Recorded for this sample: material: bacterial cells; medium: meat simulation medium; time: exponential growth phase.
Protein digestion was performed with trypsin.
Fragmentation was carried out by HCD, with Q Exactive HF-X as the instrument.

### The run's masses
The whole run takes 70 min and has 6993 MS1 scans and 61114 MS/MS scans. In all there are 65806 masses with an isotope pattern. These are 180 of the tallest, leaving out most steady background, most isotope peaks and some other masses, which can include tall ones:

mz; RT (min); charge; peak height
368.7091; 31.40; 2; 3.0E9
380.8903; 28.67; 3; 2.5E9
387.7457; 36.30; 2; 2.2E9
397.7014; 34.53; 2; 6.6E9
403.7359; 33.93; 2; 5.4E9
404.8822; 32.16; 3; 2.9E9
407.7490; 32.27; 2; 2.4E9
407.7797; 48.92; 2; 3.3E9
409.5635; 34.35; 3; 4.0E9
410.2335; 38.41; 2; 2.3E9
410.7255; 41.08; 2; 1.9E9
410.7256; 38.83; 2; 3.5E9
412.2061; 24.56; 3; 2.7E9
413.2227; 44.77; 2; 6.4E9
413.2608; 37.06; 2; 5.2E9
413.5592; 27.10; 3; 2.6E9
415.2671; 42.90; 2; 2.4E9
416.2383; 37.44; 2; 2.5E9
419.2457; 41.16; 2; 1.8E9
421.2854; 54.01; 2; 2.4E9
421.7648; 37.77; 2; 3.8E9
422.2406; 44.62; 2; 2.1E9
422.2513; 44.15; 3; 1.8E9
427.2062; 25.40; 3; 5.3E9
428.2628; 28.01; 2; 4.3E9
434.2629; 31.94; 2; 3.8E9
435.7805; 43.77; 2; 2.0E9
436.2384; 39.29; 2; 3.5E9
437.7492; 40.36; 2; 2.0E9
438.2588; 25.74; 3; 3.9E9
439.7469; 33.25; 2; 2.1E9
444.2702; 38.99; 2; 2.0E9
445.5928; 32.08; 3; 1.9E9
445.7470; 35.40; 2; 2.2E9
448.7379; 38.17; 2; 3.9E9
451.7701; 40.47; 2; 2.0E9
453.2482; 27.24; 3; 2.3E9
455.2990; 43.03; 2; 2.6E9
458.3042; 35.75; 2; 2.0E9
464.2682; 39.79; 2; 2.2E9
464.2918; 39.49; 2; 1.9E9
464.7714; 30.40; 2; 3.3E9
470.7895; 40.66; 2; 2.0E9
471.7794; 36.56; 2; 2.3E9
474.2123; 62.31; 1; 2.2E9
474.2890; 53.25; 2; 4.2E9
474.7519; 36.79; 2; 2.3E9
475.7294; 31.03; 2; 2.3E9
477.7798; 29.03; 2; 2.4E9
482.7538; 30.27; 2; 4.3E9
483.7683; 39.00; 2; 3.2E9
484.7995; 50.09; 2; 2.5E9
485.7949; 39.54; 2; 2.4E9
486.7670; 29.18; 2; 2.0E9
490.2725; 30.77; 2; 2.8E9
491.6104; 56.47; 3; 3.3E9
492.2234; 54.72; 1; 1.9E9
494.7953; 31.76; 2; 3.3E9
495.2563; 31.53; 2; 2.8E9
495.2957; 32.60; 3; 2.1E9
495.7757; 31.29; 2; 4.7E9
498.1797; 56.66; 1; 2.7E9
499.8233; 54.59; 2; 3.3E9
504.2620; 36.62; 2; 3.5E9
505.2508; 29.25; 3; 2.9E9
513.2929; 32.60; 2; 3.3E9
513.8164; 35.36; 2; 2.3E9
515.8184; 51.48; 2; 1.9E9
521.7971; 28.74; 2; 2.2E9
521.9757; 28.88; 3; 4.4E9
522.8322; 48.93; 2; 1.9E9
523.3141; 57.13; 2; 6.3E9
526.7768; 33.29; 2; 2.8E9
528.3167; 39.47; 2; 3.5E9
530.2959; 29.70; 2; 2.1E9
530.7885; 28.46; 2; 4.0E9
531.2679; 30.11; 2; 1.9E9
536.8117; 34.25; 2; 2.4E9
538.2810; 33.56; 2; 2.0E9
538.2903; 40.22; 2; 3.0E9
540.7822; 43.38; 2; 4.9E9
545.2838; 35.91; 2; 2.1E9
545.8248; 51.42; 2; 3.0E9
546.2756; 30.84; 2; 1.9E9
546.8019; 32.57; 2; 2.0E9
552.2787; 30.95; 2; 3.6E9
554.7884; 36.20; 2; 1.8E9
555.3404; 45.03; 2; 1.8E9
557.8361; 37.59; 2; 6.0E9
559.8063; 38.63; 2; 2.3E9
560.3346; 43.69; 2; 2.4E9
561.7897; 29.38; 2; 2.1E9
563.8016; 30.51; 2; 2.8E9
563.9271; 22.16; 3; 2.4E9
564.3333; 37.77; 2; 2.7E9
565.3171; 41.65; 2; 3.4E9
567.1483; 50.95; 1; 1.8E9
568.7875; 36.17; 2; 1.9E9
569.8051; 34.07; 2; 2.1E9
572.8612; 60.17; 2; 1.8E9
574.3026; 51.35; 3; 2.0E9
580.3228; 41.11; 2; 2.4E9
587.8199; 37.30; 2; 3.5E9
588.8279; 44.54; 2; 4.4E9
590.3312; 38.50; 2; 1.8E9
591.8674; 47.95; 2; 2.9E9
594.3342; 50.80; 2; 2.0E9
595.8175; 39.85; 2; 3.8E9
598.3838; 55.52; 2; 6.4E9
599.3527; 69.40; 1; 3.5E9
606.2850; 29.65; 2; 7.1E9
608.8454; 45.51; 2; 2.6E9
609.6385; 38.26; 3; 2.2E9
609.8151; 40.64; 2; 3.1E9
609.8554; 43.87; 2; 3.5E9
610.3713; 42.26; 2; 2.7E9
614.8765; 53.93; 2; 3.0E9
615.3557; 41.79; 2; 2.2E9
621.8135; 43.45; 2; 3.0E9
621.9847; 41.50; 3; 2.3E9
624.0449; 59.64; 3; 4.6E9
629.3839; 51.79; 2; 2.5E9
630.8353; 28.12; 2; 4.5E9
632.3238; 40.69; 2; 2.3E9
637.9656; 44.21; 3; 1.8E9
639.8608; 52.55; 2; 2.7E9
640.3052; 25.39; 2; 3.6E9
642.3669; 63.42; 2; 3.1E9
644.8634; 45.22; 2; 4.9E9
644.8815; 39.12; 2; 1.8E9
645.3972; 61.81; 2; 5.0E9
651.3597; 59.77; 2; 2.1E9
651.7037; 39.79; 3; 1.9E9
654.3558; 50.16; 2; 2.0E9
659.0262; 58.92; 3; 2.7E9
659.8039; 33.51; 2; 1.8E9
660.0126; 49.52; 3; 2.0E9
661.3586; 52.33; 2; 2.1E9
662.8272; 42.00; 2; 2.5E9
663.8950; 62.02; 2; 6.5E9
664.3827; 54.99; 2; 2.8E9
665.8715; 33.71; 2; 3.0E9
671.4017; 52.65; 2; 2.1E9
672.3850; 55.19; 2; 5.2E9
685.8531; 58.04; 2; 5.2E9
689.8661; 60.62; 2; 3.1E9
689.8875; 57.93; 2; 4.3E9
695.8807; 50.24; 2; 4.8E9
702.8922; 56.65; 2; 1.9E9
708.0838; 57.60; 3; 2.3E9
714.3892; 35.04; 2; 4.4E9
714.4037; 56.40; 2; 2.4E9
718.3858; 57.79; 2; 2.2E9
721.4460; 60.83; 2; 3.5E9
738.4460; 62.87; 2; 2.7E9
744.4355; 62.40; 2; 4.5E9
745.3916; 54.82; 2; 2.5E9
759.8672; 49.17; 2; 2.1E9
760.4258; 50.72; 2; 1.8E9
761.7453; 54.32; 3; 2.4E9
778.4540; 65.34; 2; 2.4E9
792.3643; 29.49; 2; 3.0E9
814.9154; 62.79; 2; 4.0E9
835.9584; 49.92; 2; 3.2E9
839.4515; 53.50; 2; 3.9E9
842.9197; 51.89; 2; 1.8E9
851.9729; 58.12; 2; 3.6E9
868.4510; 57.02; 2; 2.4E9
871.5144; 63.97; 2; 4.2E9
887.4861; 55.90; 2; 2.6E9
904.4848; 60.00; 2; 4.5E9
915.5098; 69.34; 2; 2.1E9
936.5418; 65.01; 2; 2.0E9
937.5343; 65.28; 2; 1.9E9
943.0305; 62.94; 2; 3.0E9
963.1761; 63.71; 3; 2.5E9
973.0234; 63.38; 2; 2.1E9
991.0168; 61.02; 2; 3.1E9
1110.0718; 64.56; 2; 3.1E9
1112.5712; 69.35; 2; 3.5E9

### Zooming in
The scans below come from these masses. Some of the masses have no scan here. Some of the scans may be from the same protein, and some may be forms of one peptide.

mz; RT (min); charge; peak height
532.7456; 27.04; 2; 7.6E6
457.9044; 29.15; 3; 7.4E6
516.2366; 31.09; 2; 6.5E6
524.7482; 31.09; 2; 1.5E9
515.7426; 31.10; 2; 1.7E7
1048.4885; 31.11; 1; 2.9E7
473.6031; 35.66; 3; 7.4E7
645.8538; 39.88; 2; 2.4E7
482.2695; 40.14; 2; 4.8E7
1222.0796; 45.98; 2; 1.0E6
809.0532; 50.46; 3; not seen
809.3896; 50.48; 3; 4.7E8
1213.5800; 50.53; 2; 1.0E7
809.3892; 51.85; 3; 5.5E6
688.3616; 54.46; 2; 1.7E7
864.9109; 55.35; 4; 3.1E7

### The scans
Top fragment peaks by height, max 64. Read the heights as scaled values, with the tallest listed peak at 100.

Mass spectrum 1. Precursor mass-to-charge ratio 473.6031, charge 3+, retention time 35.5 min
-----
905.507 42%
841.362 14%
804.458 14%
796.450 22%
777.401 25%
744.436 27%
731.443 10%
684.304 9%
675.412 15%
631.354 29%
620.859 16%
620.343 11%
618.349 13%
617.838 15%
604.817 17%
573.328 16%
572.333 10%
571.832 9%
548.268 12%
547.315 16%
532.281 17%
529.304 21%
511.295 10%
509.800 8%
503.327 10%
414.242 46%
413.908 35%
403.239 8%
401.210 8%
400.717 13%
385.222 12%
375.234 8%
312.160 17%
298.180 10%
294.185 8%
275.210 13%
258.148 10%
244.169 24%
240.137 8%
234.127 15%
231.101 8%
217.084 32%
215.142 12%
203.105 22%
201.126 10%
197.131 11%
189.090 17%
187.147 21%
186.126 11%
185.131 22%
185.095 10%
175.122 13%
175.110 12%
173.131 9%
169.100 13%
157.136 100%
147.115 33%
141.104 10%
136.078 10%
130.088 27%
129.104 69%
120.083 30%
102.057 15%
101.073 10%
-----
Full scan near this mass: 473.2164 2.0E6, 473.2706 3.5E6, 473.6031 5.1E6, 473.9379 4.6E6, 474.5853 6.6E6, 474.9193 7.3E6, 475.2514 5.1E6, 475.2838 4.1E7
Ranked matches: unassigned

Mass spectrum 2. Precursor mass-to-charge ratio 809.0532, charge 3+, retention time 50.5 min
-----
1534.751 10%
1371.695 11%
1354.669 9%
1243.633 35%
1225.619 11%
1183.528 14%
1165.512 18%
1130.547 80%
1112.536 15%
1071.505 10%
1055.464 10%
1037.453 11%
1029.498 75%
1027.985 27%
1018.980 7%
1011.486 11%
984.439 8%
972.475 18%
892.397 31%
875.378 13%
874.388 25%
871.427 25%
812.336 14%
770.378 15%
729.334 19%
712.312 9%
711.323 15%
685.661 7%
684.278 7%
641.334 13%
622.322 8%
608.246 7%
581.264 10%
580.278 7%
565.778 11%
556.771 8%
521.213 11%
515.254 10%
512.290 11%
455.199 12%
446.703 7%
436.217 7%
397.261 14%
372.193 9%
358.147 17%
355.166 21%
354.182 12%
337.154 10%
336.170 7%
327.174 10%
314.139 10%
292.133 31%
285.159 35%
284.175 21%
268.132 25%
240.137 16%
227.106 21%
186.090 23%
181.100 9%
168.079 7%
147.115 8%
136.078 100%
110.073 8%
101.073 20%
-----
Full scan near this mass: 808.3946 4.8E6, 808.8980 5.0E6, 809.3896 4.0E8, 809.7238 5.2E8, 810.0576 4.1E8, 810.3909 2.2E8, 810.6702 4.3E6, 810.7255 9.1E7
Ranked matches:
* (pyro)-QGVSPEM(ox)YYQLTGTTEEDLHK (0.90)
From: Trigger factor (tig, A0A4R9CHU2)
Labelled peaks: 101.073 is Imm-Q, 110.073 is Imm-H, 136.078 is Imm-Y, 147.115 is y(1), 227.106 is internal PE, 240.137 is a(3), 268.132 is b(3), 284.175 is y(2), 292.133 is internal YQ, 314.139 is internal SPE, 337.154 is b(4)-H2O, 355.166 is b(4), 397.261 is y(3), 436.217 is y(7)++, 455.199 is internal YYQ, 512.290 is y(4), 515.254 is y(9)++, 556.771 is y(10)-H2O++, 565.778 is y(10)++, 581.264 is b(6), 622.322 is y(11)++, 641.334 is y(5), 770.378 is y(6), 871.427 is y(7), 972.475 is y(8), 1011.486 is y(9)-H2O, 1029.498 is y(9), 1112.536 is y(10)-H2O, 1130.547 is y(10), 1225.619 is y(11)-H2O, 1243.633 is y(11), 1354.669 is y(12)-NH3, 1371.695 is y(12), 1534.751 is y(13)

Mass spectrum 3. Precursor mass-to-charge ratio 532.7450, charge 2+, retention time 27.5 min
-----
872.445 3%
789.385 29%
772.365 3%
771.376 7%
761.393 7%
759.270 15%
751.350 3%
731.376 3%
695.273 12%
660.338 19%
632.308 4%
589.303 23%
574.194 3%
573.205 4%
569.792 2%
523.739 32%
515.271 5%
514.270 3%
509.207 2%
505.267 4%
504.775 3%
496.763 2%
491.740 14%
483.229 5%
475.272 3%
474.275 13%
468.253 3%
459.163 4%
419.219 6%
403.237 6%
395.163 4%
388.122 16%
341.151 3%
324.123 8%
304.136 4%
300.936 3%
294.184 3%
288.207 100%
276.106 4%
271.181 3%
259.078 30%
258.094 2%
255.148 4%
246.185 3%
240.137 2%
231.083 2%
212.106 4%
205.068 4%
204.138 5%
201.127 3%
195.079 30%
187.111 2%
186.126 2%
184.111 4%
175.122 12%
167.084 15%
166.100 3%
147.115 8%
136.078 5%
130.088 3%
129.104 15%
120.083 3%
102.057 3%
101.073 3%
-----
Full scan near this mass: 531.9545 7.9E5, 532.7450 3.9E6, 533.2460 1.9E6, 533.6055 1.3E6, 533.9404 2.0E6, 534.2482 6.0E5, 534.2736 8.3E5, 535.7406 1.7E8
Ranked matches:
* QM(ox)EADADIR (0.99)
From: Trigger factor (tig, A0A4R9CHU2)
Labelled peaks: 101.073 is a(1), 102.057 is Imm-E, 175.122 is y(1), 212.106 is b(2)-CH4SO, 258.094 is b(2)-H2O, 259.078 is b(2)-NH3, 271.181 is y(2)-NH3, 276.106 is b(2), 288.207 is y(2), 341.151 is b(3)-CH4SO, 388.122 is b(3)-NH3, 403.237 is y(3), 459.163 is b(4)-NH3, 474.275 is y(4), 523.739 is precursor-H2O++, 573.205 is b(5)-H2O, 574.194 is b(5)-NH3, 589.303 is y(5), 660.338 is y(6), 759.270 is b(7)-H2O, 771.376 is y(7)-H2O, 772.365 is y(7)-NH3, 789.385 is y(7)

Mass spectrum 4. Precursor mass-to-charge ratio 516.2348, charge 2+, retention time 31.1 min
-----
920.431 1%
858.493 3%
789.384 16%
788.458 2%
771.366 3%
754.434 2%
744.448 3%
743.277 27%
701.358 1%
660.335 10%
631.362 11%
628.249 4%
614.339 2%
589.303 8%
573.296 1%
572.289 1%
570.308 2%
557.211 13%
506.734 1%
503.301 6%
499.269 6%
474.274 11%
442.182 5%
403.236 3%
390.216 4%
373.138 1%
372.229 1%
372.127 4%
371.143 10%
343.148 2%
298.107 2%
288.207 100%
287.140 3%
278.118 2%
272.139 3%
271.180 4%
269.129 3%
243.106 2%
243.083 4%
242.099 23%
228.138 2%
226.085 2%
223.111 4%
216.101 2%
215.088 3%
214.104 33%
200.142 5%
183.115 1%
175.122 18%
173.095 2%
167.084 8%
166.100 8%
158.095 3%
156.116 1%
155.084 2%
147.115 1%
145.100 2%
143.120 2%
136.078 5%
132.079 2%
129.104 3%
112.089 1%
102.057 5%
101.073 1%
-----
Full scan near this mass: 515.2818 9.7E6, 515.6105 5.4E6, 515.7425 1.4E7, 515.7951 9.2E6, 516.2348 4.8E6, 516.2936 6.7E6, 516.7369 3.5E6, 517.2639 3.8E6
Compared with scan 3, the neutral mass is about 33.02 Da lighter. Shared peaks include scan 3's y(1), y(2), y(3), y(4), y(5), y(6) and y(7). Shifted by that mass: that scan's b(2) to 243.083.
Ranked matches:
* (pyro)-QMEADADIR (0.99)
From: Trigger factor (tig, A0A4R9CHU2)
Labelled peaks: 101.073 is Imm-Q, 102.057 is Imm-E, 112.089 is Imm-R-NH3, 158.095 is y(1)-NH3, 175.122 is y(1), 215.088 is a(2), 243.083 is b(2), 271.180 is y(2)-NH3, 288.207 is y(2), 372.127 is b(3), 373.138 is internal ADAD, 403.236 is y(3), 474.274 is y(4), 589.303 is y(5), 660.335 is y(6), 789.384 is y(7), 920.431 is y(8)

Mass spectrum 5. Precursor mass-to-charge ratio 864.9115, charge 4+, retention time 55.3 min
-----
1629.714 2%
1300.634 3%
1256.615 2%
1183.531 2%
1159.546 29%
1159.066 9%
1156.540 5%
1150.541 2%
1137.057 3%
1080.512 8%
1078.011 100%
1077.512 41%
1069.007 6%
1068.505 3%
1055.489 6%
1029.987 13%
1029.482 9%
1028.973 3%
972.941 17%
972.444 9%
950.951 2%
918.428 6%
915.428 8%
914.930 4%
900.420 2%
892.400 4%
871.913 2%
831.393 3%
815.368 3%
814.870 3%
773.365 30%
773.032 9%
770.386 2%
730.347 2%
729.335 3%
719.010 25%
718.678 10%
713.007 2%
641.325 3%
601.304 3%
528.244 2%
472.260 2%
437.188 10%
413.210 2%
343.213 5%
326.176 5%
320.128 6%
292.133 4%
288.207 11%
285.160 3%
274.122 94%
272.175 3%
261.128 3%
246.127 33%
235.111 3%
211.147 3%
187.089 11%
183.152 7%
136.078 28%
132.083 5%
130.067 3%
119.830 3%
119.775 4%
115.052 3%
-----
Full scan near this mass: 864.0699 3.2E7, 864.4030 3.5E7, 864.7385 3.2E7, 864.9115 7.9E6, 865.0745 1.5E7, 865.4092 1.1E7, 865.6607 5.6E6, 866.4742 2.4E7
Ranked matches:
* QGVSPEMYYQLTGTTEEDLHKQMEADADIR via the M+1 peak (0.90)
From: Trigger factor (tig, A0A4R9CHU2)
Labelled peaks: 136.078 is Imm-Y, 285.160 is b(3), 288.207 is y(2), 729.335 is b(7), 892.400 is b(8), 900.420 is y(15)++, 950.951 is y(16)++, 1029.987 is y(18)++, 1080.512 is y(19)++, 1137.057 is y(20)++, 1183.531 is b(10)

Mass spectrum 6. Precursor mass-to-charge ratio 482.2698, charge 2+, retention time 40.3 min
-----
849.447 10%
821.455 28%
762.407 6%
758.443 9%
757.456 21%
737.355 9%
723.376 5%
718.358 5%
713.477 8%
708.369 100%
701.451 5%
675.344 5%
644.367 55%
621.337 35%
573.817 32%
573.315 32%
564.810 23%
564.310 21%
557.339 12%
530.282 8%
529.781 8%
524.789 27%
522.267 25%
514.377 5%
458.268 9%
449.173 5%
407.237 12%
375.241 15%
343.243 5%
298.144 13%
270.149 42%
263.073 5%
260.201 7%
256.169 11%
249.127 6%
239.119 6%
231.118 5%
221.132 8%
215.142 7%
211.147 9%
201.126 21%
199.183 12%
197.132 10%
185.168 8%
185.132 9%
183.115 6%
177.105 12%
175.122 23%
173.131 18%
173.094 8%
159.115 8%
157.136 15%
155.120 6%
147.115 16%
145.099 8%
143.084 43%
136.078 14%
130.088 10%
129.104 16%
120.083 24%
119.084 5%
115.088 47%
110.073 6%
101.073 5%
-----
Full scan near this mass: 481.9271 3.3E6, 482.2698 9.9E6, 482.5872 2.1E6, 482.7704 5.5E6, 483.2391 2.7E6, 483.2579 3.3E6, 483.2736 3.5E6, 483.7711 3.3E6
Ranked matches:
* AALSVDM(ox)LK (0.99)
From: Trigger factor (tig, A0A4R9CHU2)
Labelled peaks: 115.088 is a(2), 129.104 is y(1)-H2O, 130.088 is y(1)-NH3, 143.084 is b(2), 147.115 is y(1), 256.169 is b(3), 260.201 is y(2), 407.237 is y(3), 449.173 is internal SVDM(ox), 458.268 is y(4)-CH4SO, 522.267 is y(4), 557.339 is y(5)-CH4SO, 621.337 is y(5), 644.367 is y(6)-CH4SO, 708.369 is y(6), 757.456 is y(7)-CH4SO, 821.455 is y(7)

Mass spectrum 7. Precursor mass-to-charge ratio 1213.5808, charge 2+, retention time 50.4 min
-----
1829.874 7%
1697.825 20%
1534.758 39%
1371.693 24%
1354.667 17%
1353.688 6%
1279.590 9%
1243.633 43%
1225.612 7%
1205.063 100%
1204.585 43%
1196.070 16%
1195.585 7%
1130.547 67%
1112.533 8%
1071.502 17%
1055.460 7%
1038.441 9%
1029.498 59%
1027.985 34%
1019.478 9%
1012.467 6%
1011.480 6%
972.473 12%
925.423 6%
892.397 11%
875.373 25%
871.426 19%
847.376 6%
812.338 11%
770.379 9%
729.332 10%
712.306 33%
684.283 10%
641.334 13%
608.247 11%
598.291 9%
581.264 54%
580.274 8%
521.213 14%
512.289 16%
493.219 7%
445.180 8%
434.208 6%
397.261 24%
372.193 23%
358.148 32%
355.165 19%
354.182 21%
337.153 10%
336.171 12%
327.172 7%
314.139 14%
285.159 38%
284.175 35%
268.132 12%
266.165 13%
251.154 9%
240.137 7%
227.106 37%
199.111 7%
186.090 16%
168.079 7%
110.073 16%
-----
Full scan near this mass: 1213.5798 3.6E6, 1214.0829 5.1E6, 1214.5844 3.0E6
Compared with scan 2, the neutral mass is about 1.01 Da heavier. Recurring here: scan 2's y(6), y(7), y(8), y(9), y(10), y(11), y(12) and y(13).
Ranked matches:
* QGVSPEMYYQLTGTTEEDLHK (0.99)
From: Trigger factor (tig, A0A4R9CHU2)
Labelled peaks: 110.073 is Imm-H, 168.079 is b(2)-H2O, 186.090 is b(2), 199.111 is internal PE-CO, 227.106 is internal PE, 251.154 is internal LH, 266.165 is y(2)-H2O, 268.132 is b(3)-NH3, 284.175 is y(2), 285.159 is b(3), 314.139 is internal SPE, 354.182 is b(4)-H2O, 355.165 is b(4)-NH3, 358.148 is internal PEM, 372.193 is b(4), 397.261 is y(3), 445.180 is internal SPEM, 512.289 is y(4), 521.213 is internal PEMY, 581.264 is b(6)-NH3, 598.291 is b(6), 641.334 is y(5), 684.283 is internal PEMYY, 712.306 is b(7)-NH3, 729.332 is b(7), 770.379 is y(6), 812.338 is internal PEMYYQ, 871.426 is y(7), 875.373 is b(8)-NH3, 892.397 is b(8), 972.473 is y(8), 1011.480 is y(9)-H2O, 1012.467 is y(9)-NH3, 1019.478 is y(17)-NH3++, 1027.985 is y(17)++, 1029.498 is y(9), 1038.441 is b(9)-NH3, 1055.460 is b(9), 1071.502 is y(18)++, 1112.533 is y(10)-H2O, 1130.547 is y(10), 1205.063 is precursor-NH3++, 1225.612 is y(11)-H2O, 1243.633 is y(11), 1279.590 is b(11)-NH3, 1353.688 is y(12)-H2O, 1354.667 is y(12)-NH3, 1371.693 is y(12), 1534.758 is y(13), 1697.825 is y(14)

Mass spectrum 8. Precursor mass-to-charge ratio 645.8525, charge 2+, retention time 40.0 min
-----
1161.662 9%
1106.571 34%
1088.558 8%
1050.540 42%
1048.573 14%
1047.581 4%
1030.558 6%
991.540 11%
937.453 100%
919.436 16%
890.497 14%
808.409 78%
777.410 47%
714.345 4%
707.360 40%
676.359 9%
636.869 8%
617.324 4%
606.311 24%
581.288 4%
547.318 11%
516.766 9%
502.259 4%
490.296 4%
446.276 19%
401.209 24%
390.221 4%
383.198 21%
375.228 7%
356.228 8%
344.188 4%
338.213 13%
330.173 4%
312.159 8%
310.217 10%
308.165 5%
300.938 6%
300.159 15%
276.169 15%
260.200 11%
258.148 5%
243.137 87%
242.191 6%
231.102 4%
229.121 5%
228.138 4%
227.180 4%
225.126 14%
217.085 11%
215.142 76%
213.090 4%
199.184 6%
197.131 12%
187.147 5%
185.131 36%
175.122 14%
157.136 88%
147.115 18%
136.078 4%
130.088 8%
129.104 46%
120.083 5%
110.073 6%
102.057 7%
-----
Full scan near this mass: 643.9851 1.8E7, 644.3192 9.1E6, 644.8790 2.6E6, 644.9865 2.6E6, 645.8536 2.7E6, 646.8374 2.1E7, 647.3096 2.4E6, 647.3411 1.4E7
Ranked matches:
* AIDTITETAVEK (0.99)
From: Trigger factor (tig, A0A4R9CHU2)
Labelled peaks: 102.057 is Imm-E, 129.104 is y(1)-H2O, 130.088 is y(1)-NH3, 147.115 is y(1), 157.136 is a(2), 185.131 is b(2), 258.148 is y(2)-H2O, 300.159 is b(3), 330.173 is y(6)-NH3++, 344.188 is internal ITE, 375.228 is y(3), 383.198 is b(4)-H2O, 401.209 is b(4), 547.318 is y(5), 676.359 is y(6), 777.410 is y(7), 890.497 is y(8), 991.540 is y(9), 1088.558 is y(10)-H2O, 1106.571 is y(10)

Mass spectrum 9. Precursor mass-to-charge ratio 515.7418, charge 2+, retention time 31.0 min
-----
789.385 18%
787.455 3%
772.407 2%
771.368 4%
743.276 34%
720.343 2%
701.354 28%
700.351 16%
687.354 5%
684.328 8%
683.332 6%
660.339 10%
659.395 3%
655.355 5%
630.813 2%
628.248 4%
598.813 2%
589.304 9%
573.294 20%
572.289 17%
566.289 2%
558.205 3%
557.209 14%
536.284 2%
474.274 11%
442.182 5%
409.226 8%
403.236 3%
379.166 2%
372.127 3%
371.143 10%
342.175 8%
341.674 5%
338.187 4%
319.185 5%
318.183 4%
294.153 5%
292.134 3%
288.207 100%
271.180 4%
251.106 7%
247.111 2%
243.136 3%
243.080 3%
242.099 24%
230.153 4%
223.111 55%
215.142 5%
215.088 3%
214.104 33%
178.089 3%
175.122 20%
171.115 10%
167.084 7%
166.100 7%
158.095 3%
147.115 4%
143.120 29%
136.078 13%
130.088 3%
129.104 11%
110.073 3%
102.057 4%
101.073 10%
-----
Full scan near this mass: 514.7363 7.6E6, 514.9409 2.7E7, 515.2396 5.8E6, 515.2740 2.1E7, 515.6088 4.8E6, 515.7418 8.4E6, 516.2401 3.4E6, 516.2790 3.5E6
Ranked matches:
* QME(-h2o)ADADIR (0.35)
* none of these (0.65)
From: Trigger factor (tig, A0A4R9CHU2), if the peptide is right
Labelled peaks: 101.073 is a(1), 158.095 is y(1)-NH3, 175.122 is y(1), 242.099 is b(2)-H2O, 243.080 is b(2)-NH3, 271.180 is y(2)-NH3, 288.207 is y(2), 371.143 is b(3), 403.236 is y(3), 442.182 is b(4), 474.274 is y(4), 557.209 is b(5), 589.304 is y(5), 628.248 is b(6), 660.339 is y(6), 743.276 is b(7), 771.368 is y(7)

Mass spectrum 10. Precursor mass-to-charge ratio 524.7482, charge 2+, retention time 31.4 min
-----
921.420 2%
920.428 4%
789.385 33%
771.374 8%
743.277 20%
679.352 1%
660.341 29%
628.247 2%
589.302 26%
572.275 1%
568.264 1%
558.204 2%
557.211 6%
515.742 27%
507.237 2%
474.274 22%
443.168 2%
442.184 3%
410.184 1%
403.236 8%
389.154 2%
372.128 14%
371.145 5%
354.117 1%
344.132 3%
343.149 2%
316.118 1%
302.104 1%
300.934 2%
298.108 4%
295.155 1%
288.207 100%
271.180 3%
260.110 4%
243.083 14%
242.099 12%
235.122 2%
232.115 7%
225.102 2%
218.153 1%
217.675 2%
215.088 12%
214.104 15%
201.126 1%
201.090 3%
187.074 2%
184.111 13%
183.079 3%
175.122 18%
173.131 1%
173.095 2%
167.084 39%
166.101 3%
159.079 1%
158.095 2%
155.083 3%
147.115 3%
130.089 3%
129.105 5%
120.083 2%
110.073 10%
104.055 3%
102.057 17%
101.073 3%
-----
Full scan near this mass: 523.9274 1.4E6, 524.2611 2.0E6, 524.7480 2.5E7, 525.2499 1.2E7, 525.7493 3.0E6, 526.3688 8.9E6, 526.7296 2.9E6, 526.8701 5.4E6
Against scan 3, this peptide measures about 15.99 Da lighter. Recurring here: that scan's y(1), y(2), y(3), y(4), y(5), y(6) and y(7). Moved by the same mass: that scan's b(2) to 260.110.
Ranked matches:
* QMEADADIR (0.99)
From: Trigger factor (tig, A0A4R9CHU2)
Labelled peaks: 101.073 is a(1), 102.057 is Imm-E, 104.055 is Imm-M, 158.095 is y(1)-NH3, 159.079 is internal AD-CO, 173.095 is internal EA-CO, 175.122 is y(1), 183.079 is internal EA-H2O, 187.074 is internal AD, 201.090 is internal EA, 232.115 is a(2), 242.099 is b(2)-H2O, 243.083 is b(2)-NH3, 260.110 is b(2), 271.180 is y(2)-NH3, 288.207 is y(2), 295.155 is y(5)++, 298.108 is internal EAD-H2O, 302.104 is internal DAD, 316.118 is internal EAD, 371.145 is b(3)-H2O, 372.128 is b(3)-NH3, 389.154 is b(3), 403.236 is y(3), 442.184 is b(4)-H2O, 443.168 is b(4)-NH3, 474.274 is y(4), 515.742 is precursor-H2O++, 557.211 is b(5)-H2O, 572.275 is y(5)-NH3, 589.302 is y(5), 628.247 is b(6)-H2O, 660.341 is y(6), 743.277 is b(7)-H2O, 771.374 is y(7)-H2O, 789.385 is y(7), 920.428 is y(8)

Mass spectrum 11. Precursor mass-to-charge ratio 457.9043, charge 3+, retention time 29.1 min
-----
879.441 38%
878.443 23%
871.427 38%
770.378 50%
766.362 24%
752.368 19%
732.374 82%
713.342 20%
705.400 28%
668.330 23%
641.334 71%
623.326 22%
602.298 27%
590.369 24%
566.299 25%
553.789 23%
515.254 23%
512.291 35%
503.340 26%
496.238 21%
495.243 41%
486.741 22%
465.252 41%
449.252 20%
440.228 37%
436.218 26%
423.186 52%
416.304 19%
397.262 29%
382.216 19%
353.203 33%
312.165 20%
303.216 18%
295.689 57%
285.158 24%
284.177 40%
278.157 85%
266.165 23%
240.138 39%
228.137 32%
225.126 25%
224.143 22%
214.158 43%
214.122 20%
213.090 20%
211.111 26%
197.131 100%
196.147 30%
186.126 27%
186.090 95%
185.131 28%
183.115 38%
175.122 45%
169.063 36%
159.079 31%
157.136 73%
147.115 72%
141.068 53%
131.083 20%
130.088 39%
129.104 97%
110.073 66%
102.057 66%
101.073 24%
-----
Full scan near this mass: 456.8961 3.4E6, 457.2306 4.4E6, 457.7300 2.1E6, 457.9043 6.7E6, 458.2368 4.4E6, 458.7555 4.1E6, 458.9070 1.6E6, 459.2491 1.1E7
Compared with scan 7, the neutral mass is about 1054.46 Da lighter. Shared peaks include that scan's y(2), y(3), y(4), y(5), y(6) and y(7).
Ranked matches:
* QLTGTTEEDLHK (0.99)
From: Trigger factor (tig, A0A4R9CHU2)
Labelled peaks: 101.073 is a(1), 102.057 is Imm-E, 110.073 is Imm-H, 129.104 is y(1)-H2O, 130.088 is y(1)-NH3, 147.115 is y(1), 214.158 is a(2), 224.143 is b(2)-H2O, 225.126 is b(2)-NH3, 266.165 is y(2)-H2O, 284.177 is y(2), 312.165 is y(5)-H2O++, 382.216 is b(4)-H2O, 397.262 is y(3), 436.218 is y(7)++, 486.741 is y(8)++, 512.291 is y(4), 515.254 is y(9)++, 623.326 is y(5)-H2O, 641.334 is y(5), 752.368 is y(6)-H2O, 770.378 is y(6), 871.427 is y(7)

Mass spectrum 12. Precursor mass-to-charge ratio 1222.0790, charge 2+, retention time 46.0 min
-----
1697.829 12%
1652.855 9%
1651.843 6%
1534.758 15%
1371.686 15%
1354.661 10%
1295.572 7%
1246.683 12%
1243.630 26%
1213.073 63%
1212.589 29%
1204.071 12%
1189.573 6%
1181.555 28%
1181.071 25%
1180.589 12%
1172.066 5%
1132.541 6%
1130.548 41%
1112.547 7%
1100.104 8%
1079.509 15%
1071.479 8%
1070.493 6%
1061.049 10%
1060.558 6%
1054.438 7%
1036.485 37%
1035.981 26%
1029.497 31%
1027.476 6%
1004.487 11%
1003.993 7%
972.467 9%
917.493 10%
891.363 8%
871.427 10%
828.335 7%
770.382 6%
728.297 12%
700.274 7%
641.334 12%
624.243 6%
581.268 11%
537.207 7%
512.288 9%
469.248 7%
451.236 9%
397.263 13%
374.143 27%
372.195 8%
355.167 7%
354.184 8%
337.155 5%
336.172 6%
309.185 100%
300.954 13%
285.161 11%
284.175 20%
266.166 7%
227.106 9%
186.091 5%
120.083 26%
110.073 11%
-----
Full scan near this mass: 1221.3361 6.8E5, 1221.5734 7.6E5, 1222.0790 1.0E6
Ranked matches:
* QGVSPEM(ox)YYQLTGTTEEDLHK via the M+1 peak (0.99)
From: Trigger factor (tig, A0A4R9CHU2)
Labelled peaks: 110.073 is Imm-H, 186.091 is b(2), 227.106 is internal PE, 266.166 is y(2)-H2O, 284.175 is y(2), 285.161 is b(3), 354.184 is b(4)-H2O, 355.167 is b(4)-NH3, 372.195 is b(4), 374.143 is internal PEM(ox), 397.263 is y(3), 451.236 is b(5)-H2O, 469.248 is b(5), 512.288 is y(4), 537.207 is internal PEM(ox)Y, 581.268 is b(6)-NH3, 641.334 is y(5), 700.274 is internal PEM(ox)YY, 728.297 is b(7)-NH3, 770.382 is y(6), 828.335 is internal PEM(ox)YYQ, 871.427 is y(7), 891.363 is b(8)-NH3, 972.467 is y(8), 1027.476 is y(17)-NH3++, 1029.497 is y(9), 1035.981 is y(17)++, 1036.485 is y(17)++ 13C, 1054.438 is b(9)-NH3, 1070.493 is y(18)-H2O++, 1071.479 is b(9), 1079.509 is y(18)++, 1112.547 is y(10)-H2O, 1130.548 is y(10), 1189.573 is precursor-CH4SO++, 1212.589 is precursor-H2O++, 1213.073 is precursor-NH3++, 1243.630 is y(11), 1295.572 is b(11)-NH3, 1354.661 is y(12)-NH3, 1371.686 is y(12), 1534.758 is y(13), 1697.829 is y(14)

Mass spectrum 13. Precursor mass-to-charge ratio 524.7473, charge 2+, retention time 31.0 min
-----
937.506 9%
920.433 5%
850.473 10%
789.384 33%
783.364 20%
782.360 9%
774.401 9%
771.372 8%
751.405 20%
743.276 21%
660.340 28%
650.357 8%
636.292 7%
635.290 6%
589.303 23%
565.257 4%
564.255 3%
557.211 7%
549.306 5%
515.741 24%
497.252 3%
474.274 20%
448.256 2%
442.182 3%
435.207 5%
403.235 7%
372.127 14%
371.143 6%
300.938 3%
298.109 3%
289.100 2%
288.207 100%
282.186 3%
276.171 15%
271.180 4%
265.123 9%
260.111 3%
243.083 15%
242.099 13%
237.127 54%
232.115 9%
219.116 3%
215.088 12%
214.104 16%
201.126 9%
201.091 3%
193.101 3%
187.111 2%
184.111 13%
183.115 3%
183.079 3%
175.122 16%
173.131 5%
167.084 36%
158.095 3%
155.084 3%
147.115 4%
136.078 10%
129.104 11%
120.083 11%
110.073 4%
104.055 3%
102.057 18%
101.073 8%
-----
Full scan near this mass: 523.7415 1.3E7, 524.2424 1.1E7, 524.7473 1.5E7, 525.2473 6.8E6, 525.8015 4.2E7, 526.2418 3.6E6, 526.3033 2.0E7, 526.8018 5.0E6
Same precursor as scan 10 and at about the same time. The peaks in common include scan 10's y(1), y(2), y(3), y(4), y(5), y(6), y(7) and y(8).
Ranked matches:
* QMEADADIR (0.99)
From: Trigger factor (tig, A0A4R9CHU2)
Labelled peaks: 101.073 is a(1), 102.057 is Imm-E, 104.055 is Imm-M, 158.095 is y(1)-NH3, 175.122 is y(1), 183.079 is internal EA-H2O, 201.091 is internal EA, 232.115 is a(2), 242.099 is b(2)-H2O, 243.083 is b(2)-NH3, 260.111 is b(2), 271.180 is y(2)-NH3, 288.207 is y(2), 371.143 is b(3)-H2O, 372.127 is b(3)-NH3, 403.235 is y(3), 442.182 is b(4)-H2O, 474.274 is y(4), 515.741 is precursor-H2O++, 557.211 is b(5)-H2O, 589.303 is y(5), 660.340 is y(6), 743.276 is b(7)-H2O, 771.372 is y(7)-H2O, 789.384 is y(7), 920.433 is y(8)

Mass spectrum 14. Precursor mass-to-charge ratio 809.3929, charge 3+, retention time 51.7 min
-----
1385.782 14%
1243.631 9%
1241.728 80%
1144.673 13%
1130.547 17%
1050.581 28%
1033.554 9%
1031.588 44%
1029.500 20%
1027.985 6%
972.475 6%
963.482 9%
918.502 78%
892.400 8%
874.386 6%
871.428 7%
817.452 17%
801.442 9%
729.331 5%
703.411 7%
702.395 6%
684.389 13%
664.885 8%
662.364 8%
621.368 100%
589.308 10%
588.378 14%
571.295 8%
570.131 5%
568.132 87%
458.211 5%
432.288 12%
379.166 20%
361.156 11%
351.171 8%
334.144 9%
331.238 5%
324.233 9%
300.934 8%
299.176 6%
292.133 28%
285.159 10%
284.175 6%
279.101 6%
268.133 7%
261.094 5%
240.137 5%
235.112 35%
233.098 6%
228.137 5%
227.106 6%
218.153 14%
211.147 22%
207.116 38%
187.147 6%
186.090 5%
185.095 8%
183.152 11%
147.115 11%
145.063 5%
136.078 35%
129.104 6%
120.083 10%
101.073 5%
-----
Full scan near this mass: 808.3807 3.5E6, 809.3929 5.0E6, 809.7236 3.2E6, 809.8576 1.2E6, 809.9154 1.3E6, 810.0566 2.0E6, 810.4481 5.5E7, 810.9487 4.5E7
Same neutral mass as scan 7, at another charge. The peaks in common include that scan's b(8), y(2), y(7), y(8), y(9), y(10), y(11) and y(17)++.
Ranked matches:
* QGVSPEMYYQLTGTTEEDLHK (0.99)
From: Trigger factor (tig, A0A4R9CHU2)
Labelled peaks: 101.073 is a(1), 129.104 is y(1)-H2O, 136.078 is Imm-Y, 147.115 is y(1), 186.090 is b(2), 268.133 is b(3)-NH3, 284.175 is y(2), 285.159 is b(3), 729.331 is b(7), 871.428 is y(7), 874.386 is b(8)-H2O, 892.400 is b(8), 972.475 is y(8), 1027.985 is y(17)++, 1029.500 is y(9), 1130.547 is y(10), 1243.631 is y(11)

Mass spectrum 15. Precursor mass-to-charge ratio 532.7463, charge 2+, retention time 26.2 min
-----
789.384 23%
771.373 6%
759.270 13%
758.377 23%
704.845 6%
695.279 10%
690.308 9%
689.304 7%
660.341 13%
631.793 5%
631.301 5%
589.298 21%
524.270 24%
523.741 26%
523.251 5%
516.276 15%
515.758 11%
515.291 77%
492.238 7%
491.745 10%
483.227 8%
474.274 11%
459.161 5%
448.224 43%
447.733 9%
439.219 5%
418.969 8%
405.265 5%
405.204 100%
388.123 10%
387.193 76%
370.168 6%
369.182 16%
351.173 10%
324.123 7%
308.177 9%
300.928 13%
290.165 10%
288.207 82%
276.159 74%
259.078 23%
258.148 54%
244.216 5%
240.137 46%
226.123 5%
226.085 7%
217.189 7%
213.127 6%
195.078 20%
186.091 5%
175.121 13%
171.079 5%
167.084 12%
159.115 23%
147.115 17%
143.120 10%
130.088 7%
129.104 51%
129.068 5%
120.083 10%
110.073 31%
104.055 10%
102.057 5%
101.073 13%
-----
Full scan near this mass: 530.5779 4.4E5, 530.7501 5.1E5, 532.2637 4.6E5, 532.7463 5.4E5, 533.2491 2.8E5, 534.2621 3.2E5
The same precursor as scan 3. Recurring here: that scan's y(1), y(2), y(4), y(5), y(6) and y(7).
Ranked matches:
* QM(ox)EADADIR (0.99)
From: Trigger factor (tig, A0A4R9CHU2)
Labelled peaks: 101.073 is a(1), 102.057 is Imm-E, 104.055 is Imm-M, 175.121 is y(1), 259.078 is b(2)-NH3, 288.207 is y(2), 388.123 is b(3)-NH3, 459.161 is b(4)-NH3, 474.274 is y(4), 523.741 is precursor-H2O++, 589.298 is y(5), 660.341 is y(6), 759.270 is b(7)-H2O, 771.373 is y(7)-H2O, 789.384 is y(7)

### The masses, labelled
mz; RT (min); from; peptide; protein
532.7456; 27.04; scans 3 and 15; QM(ox)EADADIR; tig
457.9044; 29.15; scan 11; QLTGTTEEDLHK; tig
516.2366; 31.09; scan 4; (pyro)-QMEADADIR; tig
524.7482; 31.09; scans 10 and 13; QMEADADIR; tig
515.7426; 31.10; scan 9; QME(-h2o)ADADIR (only a guess); tig, if the peptide is right
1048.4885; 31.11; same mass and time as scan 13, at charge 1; QMEADADIR; tig
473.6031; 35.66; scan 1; unknown; -
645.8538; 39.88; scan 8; AIDTITETAVEK; tig
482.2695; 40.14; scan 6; AALSVDM(ox)LK; tig
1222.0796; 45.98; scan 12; QGVSPEM(ox)YYQLTGTTEEDLHK via the M+1 peak; tig
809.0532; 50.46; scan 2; (pyro)-QGVSPEM(ox)YYQLTGTTEEDLHK; tig
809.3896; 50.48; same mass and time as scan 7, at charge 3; QGVSPEMYYQLTGTTEEDLHK; tig
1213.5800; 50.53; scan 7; QGVSPEMYYQLTGTTEEDLHK; tig
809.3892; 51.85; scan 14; QGVSPEMYYQLTGTTEEDLHK; tig
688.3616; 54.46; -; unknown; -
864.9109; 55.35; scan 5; QGVSPEMYYQLTGTTEEDLHKQMEADADIR via the M+1 peak; tig

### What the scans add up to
- Scans 2, 3, 4, 5, 6, 7, 8, 10, 11, 12, 13, 14 and 15: 6 peptides of Trigger factor (tig, A0A4R9CHU2). These scans cover residues 327-356, 399-407 and 415-426 of its 426 residues. Scan 9 may belong here too.